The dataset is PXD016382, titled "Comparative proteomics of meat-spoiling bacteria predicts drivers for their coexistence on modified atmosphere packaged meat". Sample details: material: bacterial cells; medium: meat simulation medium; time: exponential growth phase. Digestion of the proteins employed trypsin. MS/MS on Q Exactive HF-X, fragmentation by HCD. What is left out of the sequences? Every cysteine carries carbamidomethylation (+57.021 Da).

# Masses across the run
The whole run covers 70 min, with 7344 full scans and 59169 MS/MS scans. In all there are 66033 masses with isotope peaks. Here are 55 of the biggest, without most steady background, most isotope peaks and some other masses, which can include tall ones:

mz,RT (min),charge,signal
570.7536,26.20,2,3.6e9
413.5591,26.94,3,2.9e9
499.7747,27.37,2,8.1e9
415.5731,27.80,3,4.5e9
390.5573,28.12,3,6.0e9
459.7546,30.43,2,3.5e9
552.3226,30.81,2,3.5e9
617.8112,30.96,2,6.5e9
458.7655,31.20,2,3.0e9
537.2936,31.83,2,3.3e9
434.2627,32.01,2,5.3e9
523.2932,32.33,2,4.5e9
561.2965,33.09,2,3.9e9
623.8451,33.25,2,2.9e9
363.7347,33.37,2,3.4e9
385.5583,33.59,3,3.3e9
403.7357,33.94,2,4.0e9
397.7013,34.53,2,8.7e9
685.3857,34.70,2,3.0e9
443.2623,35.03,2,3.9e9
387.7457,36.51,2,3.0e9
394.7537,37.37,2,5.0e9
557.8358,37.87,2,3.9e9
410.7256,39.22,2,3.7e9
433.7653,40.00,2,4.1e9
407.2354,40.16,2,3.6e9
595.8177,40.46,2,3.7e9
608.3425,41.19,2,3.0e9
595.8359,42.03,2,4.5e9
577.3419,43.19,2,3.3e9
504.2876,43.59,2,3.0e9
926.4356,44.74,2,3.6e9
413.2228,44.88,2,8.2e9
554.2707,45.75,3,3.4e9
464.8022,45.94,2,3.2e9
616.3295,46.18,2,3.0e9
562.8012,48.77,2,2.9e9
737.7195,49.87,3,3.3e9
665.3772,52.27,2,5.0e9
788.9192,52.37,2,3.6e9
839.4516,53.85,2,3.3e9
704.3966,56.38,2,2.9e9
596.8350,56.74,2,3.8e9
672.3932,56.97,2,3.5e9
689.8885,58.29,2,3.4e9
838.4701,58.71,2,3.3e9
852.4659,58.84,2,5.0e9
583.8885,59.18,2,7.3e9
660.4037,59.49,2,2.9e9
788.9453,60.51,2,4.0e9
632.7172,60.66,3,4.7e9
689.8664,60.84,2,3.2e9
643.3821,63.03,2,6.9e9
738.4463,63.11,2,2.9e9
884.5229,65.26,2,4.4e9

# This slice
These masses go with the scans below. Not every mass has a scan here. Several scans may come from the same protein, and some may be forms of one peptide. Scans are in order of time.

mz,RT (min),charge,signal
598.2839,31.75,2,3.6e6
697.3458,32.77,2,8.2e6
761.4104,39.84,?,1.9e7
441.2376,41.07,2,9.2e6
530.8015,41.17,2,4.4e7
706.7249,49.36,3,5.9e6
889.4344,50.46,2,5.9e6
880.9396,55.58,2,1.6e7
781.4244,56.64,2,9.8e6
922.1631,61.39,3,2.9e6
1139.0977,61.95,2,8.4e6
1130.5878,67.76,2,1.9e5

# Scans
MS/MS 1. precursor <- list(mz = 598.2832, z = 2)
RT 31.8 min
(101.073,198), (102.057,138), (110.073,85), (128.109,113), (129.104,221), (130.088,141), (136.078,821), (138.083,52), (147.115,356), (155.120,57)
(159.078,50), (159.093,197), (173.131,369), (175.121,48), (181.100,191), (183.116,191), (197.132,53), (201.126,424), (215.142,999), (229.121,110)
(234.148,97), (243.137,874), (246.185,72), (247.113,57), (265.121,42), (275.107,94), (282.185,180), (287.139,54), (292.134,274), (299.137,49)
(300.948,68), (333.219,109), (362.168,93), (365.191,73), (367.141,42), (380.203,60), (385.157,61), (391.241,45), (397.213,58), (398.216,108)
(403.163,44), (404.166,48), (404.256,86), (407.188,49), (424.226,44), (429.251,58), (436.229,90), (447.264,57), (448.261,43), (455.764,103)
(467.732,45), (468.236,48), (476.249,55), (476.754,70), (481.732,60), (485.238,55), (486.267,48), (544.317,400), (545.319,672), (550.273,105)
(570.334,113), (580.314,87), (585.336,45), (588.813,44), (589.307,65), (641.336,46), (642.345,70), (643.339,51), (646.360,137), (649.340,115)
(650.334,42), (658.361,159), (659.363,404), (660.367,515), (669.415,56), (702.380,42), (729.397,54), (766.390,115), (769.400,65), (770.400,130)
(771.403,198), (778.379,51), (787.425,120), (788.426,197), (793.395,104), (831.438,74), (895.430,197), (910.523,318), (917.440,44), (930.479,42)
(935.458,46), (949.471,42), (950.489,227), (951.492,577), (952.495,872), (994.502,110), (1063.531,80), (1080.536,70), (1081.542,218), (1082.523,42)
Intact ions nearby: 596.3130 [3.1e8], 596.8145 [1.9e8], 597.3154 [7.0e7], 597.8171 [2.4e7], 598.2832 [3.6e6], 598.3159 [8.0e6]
Top candidate: ESWM(+15.99)NQASVK 90%
From: Probable cadmium-transporting ATPase (cadA, A0A1D2K928)
Fragment annotation: 147.115 y1; 246.185 y2; 333.219 y3; 404.256 y4; 646.360 y6; 793.395 y7; 403.163 b3; 129.104 y1-H2O; 130.088 y1-NH3; 729.397 y7-CH4SO; 481.732 y8-NH3++; 385.157 b3-H2O; 102.057 a1; 101.073 immonium Q; 159.093 immonium W

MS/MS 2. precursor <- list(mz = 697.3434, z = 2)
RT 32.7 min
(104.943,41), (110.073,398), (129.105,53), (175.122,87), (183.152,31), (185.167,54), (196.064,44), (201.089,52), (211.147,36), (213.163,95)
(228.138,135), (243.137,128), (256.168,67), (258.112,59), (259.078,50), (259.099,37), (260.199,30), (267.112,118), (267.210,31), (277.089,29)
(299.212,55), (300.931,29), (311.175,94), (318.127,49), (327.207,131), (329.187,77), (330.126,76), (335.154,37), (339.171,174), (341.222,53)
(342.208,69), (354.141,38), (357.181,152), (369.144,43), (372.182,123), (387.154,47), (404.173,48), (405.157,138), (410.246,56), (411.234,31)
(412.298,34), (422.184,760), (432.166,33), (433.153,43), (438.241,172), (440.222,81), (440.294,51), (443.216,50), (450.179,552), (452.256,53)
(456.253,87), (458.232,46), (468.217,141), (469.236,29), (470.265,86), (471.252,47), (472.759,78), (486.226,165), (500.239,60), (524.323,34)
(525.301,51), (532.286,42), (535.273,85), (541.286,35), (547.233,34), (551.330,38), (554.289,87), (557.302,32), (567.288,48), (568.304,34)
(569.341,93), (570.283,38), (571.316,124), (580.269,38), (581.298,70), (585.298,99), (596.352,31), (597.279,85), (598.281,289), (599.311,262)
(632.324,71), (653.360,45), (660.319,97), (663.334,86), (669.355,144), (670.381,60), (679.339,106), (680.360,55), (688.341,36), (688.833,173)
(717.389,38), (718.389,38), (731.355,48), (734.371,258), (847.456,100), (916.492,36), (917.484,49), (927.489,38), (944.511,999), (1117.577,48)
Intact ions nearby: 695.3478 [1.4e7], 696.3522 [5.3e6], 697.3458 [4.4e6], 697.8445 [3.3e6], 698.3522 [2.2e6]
Top candidate: (-17.03)-QSNHPIAQSICR 98%
From: Probable cadmium-transporting ATPase (cadA, A0A1D2K928)
Fragment annotation: 175.122 y1; 335.154 y2; 535.273 y4; 663.334 y5; 734.371 y6; 847.456 y7; 944.511 y8; 472.759 y8++; 541.286 y9++; 450.179 b4; 547.233 b5; 660.319 b6; 731.355 b7; 318.127 y2-NH3; 927.489 y8-NH3; 532.286 y9-H2O++; 432.166 b4-H2O; 433.153 b4-NH3; 422.184 a4; 632.324 a6; 688.341 p-H2O++; 688.833 p-NH3++; 311.175 int QSI-H2O; 329.187 int QSI; 410.246 int PIAQ; 110.073 immonium H

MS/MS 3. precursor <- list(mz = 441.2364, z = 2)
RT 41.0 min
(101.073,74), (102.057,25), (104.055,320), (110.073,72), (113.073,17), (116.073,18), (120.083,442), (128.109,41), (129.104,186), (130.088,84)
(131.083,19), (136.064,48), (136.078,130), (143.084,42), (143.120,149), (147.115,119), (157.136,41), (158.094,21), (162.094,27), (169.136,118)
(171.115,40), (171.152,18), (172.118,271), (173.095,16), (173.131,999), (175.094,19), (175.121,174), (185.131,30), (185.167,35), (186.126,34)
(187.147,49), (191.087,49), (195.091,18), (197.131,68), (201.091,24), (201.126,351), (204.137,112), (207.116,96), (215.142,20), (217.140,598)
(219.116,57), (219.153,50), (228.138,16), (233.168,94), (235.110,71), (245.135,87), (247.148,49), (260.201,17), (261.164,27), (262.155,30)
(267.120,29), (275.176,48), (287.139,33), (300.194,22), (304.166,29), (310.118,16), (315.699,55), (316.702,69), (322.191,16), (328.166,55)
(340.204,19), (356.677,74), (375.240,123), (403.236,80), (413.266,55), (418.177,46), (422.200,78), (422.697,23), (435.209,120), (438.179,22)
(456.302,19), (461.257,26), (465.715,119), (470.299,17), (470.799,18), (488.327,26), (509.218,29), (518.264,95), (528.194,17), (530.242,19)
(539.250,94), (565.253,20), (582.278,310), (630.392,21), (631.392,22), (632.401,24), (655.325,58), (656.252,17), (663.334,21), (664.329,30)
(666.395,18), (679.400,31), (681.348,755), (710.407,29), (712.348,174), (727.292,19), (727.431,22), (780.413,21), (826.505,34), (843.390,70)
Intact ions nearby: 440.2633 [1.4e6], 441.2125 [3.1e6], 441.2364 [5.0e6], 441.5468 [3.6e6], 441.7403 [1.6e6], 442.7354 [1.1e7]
Top candidate: TVVFMER 99%
From: Probable cadmium-transporting ATPase (cadA, A0A1D2K928)
Fragment annotation: 175.121 y1; 304.166 y2; 435.209 y3; 582.278 y4; 681.348 y5; 780.413 y6; 201.126 b2; 300.194 b3; 158.094 y1-NH3; 287.139 y2-NH3; 418.177 y3-NH3; 565.253 y4-NH3; 663.334 y5-H2O; 664.329 y5-NH3; 173.131 a2; 219.153 int VF-CO; 247.148 int VF; 102.057 immonium E; 104.055 immonium M; 120.083 immonium F

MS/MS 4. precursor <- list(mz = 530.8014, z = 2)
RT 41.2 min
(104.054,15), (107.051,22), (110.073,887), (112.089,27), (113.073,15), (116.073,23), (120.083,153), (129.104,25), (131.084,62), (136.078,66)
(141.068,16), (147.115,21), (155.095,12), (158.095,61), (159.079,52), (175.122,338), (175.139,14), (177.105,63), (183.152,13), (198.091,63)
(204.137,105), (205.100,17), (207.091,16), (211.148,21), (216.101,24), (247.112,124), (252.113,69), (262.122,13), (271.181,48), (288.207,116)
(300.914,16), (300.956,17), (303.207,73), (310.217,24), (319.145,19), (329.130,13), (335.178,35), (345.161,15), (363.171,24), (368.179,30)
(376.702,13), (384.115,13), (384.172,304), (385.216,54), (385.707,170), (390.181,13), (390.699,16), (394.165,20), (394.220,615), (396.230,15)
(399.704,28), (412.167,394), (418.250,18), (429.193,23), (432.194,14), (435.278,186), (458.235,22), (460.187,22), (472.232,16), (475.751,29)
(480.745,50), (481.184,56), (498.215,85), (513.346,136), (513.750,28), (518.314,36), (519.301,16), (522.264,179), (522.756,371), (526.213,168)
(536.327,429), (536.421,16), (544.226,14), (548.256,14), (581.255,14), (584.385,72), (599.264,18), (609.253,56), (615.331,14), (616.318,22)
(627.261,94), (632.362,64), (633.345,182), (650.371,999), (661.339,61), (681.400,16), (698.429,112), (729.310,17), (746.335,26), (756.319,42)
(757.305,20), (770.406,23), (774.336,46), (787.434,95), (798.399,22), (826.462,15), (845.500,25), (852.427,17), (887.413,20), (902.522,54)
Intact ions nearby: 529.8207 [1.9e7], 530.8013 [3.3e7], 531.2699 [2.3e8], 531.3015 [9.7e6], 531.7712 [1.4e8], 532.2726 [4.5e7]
Top candidate: ASGFNAPIVGK 90%
From: Probable cadmium-transporting ATPase (cadA, A0A1D2K928)
Fragment annotation: 147.115 y1; 204.137 y2; 303.207 y3; 513.346 y5; 584.385 y6; 698.429 y7; 845.500 y8; 902.522 y9; 159.079 b2; 216.101 b3; 363.171 b4; 548.256 b6; 129.104 y1-H2O; 681.400 y7-NH3; 141.068 b2-H2O; 198.091 b3-H2O; 345.161 b4-H2O; 460.187 b5-NH3; 131.084 a2; 335.178 a4; 120.083 immonium F

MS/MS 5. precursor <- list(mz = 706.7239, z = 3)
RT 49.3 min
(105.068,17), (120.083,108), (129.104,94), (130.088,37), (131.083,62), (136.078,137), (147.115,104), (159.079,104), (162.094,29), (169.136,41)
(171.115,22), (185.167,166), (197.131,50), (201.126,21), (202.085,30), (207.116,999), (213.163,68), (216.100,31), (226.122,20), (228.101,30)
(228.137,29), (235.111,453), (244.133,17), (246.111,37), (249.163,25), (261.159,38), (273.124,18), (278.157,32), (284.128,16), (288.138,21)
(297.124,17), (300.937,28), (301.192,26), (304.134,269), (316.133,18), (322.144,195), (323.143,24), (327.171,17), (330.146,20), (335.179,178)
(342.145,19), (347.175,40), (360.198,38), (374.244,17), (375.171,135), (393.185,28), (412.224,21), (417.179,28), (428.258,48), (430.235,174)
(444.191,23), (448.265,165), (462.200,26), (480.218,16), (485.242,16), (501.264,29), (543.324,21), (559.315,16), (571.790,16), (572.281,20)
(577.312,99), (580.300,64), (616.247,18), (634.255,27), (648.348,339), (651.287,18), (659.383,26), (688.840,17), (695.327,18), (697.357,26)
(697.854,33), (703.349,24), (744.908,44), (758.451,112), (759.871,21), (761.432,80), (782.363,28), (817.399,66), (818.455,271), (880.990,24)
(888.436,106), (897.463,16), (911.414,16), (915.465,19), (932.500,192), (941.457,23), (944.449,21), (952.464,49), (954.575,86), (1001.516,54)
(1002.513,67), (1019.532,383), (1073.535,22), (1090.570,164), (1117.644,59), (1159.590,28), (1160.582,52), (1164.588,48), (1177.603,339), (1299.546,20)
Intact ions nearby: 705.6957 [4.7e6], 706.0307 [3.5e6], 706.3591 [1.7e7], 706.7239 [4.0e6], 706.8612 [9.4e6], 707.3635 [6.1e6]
Top candidate: KISTTAGVPVYIANCLPADK 99%
From: Probable cadmium-transporting ATPase (cadA, A0A1D2K928)
Fragment annotation: 147.115 y1; 430.235 y4; 543.324 y5; 703.349 y6; 817.399 y7; 888.436 y8; 1001.516 y9; 501.264 y9++; 1164.588 y10; 659.383 b7; 758.451 b8; 428.258 b9++; 954.575 b10; 1117.644 b11; 129.104 y1-H2O; 130.088 y1-NH3; 244.133 y2-H2O; 412.224 y4-H2O; 136.078 immonium Y; 1002.513 y9 13C

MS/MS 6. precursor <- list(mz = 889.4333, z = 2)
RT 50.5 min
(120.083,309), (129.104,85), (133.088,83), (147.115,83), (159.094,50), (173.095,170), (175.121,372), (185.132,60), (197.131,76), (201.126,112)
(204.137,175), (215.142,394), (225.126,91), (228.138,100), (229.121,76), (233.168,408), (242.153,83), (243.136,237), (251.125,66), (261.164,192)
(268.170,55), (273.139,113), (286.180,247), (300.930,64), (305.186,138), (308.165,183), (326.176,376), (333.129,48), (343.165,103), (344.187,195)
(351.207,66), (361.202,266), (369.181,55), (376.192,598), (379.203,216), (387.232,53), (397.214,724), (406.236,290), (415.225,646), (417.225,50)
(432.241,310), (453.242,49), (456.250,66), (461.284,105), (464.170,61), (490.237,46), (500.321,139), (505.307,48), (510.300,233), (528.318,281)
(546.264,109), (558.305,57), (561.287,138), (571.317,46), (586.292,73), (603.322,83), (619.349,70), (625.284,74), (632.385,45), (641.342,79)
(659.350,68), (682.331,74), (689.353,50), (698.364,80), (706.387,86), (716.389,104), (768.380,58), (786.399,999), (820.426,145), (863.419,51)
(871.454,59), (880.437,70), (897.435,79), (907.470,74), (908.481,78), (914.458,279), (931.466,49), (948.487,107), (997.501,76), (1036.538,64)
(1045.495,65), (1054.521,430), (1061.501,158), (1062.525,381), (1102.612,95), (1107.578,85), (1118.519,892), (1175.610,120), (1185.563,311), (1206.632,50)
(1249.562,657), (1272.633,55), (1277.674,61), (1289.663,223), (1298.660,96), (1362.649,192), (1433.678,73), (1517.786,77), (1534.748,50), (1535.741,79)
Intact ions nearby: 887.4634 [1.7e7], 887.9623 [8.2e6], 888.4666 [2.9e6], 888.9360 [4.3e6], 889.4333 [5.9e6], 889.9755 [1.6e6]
Top candidate: EITALMGM(+15.99)QPQEAWR via the M+1 peak 99%
From: Probable cadmium-transporting ATPase (cadA, A0A1D2K928)
Fragment annotation: 175.121 y1; 361.202 y2; 432.241 y3; 561.287 y4; 689.353 y5; 786.399 y6; 914.458 y7; 1061.501 y8; 1118.519 y9; 1249.562 y10; 625.284 y10++; 1362.649 y11; 1433.678 y12; 1534.748 y13; 243.136 b2; 344.187 b3; 415.225 b4; 659.350 b6; 863.419 b8; 768.380 y6-H2O; 897.435 y7-NH3; 997.501 y8-CH4SO; 1054.521 y9-CH4SO; 1185.563 y10-CH4SO; 225.126 b2-H2O; 326.176 b3-H2O; 397.214 b4-H2O; 510.300 b5-H2O; 641.342 b6-H2O; 698.364 b7-H2O; 215.142 a2; 387.232 a4; 173.095 int TA; 185.132 int AL; 268.170 int ITA-H2O; 286.180 int ITA; 333.129 int GM(+15.99)Q; 417.225 int TALM; 464.170 int MGM(+15.99)Q; 159.094 immonium W; 1535.741 y13 13C

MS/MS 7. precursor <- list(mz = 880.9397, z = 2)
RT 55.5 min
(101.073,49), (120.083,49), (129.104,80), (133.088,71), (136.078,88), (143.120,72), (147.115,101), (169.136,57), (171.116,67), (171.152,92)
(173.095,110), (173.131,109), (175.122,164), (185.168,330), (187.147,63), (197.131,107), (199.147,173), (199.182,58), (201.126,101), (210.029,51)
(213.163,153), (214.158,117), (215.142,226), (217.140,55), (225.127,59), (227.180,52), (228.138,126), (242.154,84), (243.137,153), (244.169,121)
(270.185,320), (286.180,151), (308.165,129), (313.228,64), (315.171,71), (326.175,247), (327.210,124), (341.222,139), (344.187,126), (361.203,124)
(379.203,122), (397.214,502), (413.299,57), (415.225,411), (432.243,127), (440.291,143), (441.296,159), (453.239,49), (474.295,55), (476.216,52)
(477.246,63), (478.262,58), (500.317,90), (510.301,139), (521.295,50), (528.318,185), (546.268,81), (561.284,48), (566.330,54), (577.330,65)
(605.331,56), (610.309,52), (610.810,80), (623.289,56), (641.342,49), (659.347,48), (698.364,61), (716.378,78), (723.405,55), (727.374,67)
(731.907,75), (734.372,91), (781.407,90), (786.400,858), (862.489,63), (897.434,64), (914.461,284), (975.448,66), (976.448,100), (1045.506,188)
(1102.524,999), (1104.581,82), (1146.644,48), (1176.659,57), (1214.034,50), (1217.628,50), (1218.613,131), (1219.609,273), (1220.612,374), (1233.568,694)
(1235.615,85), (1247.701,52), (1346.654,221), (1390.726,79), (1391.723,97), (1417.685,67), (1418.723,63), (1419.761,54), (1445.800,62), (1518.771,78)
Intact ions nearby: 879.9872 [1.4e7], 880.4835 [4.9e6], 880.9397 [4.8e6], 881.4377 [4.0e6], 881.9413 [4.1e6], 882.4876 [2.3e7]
Top candidate: EITALMGMQPQEAWR 99%
From: Probable cadmium-transporting ATPase (cadA, A0A1D2K928)
Fragment annotation: 175.122 y1; 361.203 y2; 432.243 y3; 561.284 y4; 786.400 y6; 914.461 y7; 1045.506 y8; 1102.524 y9; 1233.568 y10; 1346.654 y11; 1417.685 y12; 243.137 b2; 344.187 b3; 415.225 b4; 659.347 b6; 716.378 b7; 897.434 y7-NH3; 225.127 b2-H2O; 326.175 b3-H2O; 397.214 b4-H2O; 510.301 b5-H2O; 641.342 b6-H2O; 698.364 b7-H2O; 215.142 a2; 173.095 int TA; 286.180 int ITA; 101.073 immonium Q

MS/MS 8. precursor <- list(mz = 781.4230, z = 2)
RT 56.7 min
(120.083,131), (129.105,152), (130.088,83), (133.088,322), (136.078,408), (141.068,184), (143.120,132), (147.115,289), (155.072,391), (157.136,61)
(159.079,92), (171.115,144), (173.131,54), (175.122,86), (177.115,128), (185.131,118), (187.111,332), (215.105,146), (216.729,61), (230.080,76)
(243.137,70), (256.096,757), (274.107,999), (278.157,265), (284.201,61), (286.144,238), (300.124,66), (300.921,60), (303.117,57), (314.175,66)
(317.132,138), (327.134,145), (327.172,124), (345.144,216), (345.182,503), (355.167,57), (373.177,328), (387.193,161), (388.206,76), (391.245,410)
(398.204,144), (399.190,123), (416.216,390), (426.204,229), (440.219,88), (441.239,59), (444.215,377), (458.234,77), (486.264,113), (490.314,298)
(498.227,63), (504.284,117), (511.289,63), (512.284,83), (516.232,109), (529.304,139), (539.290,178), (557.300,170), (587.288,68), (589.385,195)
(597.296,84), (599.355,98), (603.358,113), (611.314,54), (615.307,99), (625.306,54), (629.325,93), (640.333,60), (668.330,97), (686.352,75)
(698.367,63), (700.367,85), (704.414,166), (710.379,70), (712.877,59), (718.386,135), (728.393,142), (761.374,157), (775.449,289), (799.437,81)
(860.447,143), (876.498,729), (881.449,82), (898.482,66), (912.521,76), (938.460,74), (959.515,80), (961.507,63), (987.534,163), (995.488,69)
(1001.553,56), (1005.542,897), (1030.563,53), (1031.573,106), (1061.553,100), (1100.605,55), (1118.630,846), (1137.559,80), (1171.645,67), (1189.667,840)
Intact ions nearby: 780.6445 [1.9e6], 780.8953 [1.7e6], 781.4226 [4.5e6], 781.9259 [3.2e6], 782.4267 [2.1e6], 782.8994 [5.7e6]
Top candidate: GTDVALETADVVLMK 99%
From: Probable cadmium-transporting ATPase (cadA, A0A1D2K928)
Fragment annotation: 147.115 y1; 278.157 y2; 391.245 y3; 490.314 y4; 589.385 y5; 704.414 y6; 775.449 y7; 876.498 y8; 1005.542 y9; 1118.630 y10; 1189.667 y11; 159.079 b2; 274.107 b3; 373.177 b4; 444.215 b5; 557.300 b6; 686.352 b7; 129.105 y1-H2O; 130.088 y1-NH3; 987.534 y9-H2O; 1171.645 y11-H2O; 141.068 b2-H2O; 256.096 b3-H2O; 355.167 b4-H2O; 426.204 b5-H2O; 539.290 b6-H2O; 668.330 b7-H2O; 345.182 a4; 529.304 a6; 143.120 int VA-CO; 157.136 int AL-CO; 171.115 int VA; 185.131 int AL; 187.111 int DV-CO; 215.105 int DV; 243.137 int LE; 284.201 int VAL; 286.144 int DVA; 314.175 int ALE; 387.193 int TDVA

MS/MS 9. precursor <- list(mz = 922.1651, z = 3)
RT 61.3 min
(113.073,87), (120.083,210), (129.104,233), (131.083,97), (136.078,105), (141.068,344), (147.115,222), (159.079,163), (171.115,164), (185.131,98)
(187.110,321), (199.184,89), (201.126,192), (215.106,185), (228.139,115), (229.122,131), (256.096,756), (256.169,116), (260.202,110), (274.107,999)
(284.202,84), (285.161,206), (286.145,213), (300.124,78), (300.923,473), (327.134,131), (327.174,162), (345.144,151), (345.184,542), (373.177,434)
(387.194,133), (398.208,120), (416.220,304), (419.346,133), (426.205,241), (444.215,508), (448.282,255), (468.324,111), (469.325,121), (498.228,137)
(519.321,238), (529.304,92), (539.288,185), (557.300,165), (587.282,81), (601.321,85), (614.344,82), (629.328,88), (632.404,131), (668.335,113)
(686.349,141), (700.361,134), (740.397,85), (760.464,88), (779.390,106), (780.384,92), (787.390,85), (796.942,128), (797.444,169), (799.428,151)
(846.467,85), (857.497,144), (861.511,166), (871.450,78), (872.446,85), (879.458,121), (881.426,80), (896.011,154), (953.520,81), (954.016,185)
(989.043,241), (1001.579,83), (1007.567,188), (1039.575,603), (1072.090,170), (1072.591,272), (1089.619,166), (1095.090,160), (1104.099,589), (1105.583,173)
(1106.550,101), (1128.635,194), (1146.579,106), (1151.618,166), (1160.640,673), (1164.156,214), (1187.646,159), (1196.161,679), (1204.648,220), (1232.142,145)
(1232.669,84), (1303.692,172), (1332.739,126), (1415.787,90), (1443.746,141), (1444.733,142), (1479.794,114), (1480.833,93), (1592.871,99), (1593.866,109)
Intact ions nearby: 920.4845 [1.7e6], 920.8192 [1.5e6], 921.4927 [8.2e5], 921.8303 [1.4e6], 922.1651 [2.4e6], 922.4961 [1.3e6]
Top candidate: GTDVALETADVVLM(+15.99)KDDLTQIASTIK via the M+1 peak 99%
From: Probable cadmium-transporting ATPase (cadA, A0A1D2K928)
Fragment annotation: 147.115 y1; 260.202 y2; 448.282 y4; 519.321 y5; 632.404 y6; 760.464 y7; 861.511 y8; 1089.619 y10; 1204.648 y11; 1332.739 y12; 1479.794 y13; 740.397 y13++; 1592.871 y14; 796.942 y14++; 846.467 y15++; 896.011 y16++; 953.520 y17++; 989.043 y18++; 1039.575 y19++; 1104.099 y20++; 1160.640 y21++; 1196.161 y22++; 159.079 b2; 274.107 b3; 373.177 b4; 444.215 b5; 557.300 b6; 686.349 b7; 787.390 b8; 129.104 y1-H2O; 1072.591 y10-NH3; 1415.787 y13-CH4SO; 1007.567 y19-CH4SO++; 1072.090 y20-CH4SO++; 1095.090 y20-H2O++; 1128.635 y21-CH4SO++; 1151.618 y21-H2O++; 1164.156 y22-CH4SO++; 1187.646 y22-NH3++; 141.068 b2-H2O; 256.096 b3-H2O; 426.205 b5-H2O; 539.288 b6-H2O; 668.335 b7-H2O; 131.083 a2; 345.184 a4; 416.220 a5; 529.304 a6; 171.115 int VA; 185.131 int AL; 187.110 int DV-CO; 201.126 int DL-CO; 215.106 int DV; 229.122 int DL; 284.202 int VAL; 286.145 int DVA; 387.194 int TDVA; 797.444 y14++ 13C; 954.016 y17++ 13C; 1593.866 y14 13C

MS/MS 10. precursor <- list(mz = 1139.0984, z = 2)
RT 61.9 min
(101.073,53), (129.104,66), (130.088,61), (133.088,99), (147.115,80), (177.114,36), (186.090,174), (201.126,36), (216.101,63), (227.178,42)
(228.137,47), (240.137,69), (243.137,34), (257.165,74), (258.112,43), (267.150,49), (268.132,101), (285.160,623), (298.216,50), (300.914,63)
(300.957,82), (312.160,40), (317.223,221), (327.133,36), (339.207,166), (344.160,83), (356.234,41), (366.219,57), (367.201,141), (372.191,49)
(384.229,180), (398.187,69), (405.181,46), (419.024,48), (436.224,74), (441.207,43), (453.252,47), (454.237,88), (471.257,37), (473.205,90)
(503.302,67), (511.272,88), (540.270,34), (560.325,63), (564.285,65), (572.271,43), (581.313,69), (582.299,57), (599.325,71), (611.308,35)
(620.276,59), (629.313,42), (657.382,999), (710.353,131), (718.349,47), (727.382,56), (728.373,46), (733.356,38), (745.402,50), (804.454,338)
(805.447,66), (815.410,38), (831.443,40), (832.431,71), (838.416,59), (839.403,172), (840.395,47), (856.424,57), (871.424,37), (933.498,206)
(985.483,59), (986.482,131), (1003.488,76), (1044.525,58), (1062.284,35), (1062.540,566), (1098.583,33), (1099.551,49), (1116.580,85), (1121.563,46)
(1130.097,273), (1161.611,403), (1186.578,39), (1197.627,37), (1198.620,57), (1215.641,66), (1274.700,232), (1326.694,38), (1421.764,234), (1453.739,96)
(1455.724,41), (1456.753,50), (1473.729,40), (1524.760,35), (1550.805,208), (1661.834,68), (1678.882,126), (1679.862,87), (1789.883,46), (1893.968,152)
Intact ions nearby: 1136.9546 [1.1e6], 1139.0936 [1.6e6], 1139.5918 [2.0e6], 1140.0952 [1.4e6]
Top candidate: QGVVSQQEFLVEEFPGWGIK 99%
From: Probable cadmium-transporting ATPase (cadA, A0A1D2K928)
Fragment annotation: 147.115 y1; 317.223 y3; 503.302 y4; 560.325 y5; 657.382 y6; 804.454 y7; 933.498 y8; 1062.540 y9; 1161.611 y10; 1274.700 y11; 1421.764 y12; 1550.805 y13; 1678.882 y14; 1893.968 y16; 186.090 b2; 285.160 b3; 384.229 b4; 471.257 b5; 599.325 b6; 727.382 b7; 856.424 b8; 1003.488 b9; 1116.580 b10; 1215.641 b11; 1473.729 b13; 129.104 y1-H2O; 130.088 y1-NH3; 1044.525 y9-H2O; 1661.834 y14-NH3; 1789.883 y15-NH3; 267.150 b3-H2O; 268.132 b3-NH3; 366.219 b4-H2O; 367.201 b4-NH3; 453.252 b5-H2O; 454.237 b5-NH3; 581.313 b6-H2O; 582.299 b6-NH3; 710.353 b7-NH3; 838.416 b8-H2O; 839.403 b8-NH3; 985.483 b9-H2O; 986.482 b9-NH3; 1098.583 b10-H2O; 1099.551 b10-NH3; 1197.627 b11-H2O; 1198.620 b11-NH3; 1326.694 b12-H2O; 1455.724 b13-H2O; 101.073 a1; 257.165 a3; 356.234 a4; 1130.097 p-H2O++; 216.101 int SQ; 258.112 int QE; 344.160 int SQQ; 398.187 int PGWG; 405.181 int QEF; 473.205 int SQQE; 511.272 int PGWGI

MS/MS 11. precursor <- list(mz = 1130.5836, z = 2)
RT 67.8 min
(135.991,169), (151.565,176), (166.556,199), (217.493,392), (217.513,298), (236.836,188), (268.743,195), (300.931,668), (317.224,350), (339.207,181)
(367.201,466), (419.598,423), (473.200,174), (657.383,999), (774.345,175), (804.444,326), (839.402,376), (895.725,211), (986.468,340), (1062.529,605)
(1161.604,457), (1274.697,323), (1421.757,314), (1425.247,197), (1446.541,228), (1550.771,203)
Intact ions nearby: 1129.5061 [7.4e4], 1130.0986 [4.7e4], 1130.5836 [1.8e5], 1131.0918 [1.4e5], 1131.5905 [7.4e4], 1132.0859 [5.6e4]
Relative to scan 10, the neutral mass is about 17.03 Da lighter. Recurring here: scan 10's y3, y6, y7, y9, y10, y11 and y12. Moved by the same mass: that scan's b4 to 367.201, b8 to 839.402, b9 to 986.468.
Top candidate: (-17.03)-QGVVSQQEFLVEEFPGWGIK 90%
From: Probable cadmium-transporting ATPase (cadA, A0A1D2K928)
Fragment annotation: 317.224 y3; 657.383 y6; 804.444 y7; 1062.529 y9; 1161.604 y10; 1274.697 y11; 1421.757 y12; 1550.771 y13; 367.201 b4; 839.402 b8; 986.468 b9; 339.207 a4; 473.200 int SQQE

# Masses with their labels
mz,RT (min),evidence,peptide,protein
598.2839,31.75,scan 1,ESWM(+15.99)NQASVK,cadA
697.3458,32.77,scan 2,(-17.03)-QSNHPIAQSICR,cadA
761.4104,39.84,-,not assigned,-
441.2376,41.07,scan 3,TVVFMER,cadA
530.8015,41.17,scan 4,ASGFNAPIVGK,cadA
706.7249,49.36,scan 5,KISTTAGVPVYIANCLPADK,cadA
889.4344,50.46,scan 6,EITALMGM(+15.99)QPQEAWR via the M+1 peak,cadA
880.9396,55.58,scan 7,EITALMGMQPQEAWR,cadA
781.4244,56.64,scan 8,GTDVALETADVVLMK,cadA
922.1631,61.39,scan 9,GTDVALETADVVLM(+15.99)KDDLTQIASTIK via the M+1 peak,cadA
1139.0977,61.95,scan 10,QGVVSQQEFLVEEFPGWGIK,cadA
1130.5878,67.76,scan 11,(-17.03)-QGVVSQQEFLVEEFPGWGIK,cadA

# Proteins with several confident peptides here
- Scans 1, 2, 3, 4, 5, 6, 7, 8, 9, 10 and 11: 9 peptides of Probable cadmium-transporting ATPase (cadA, A0A1D2K928). These scans cover residues 113-127, 359-370, 375-394, 407-416, 421-438, 483-502 and 541-566 of its 626 residues.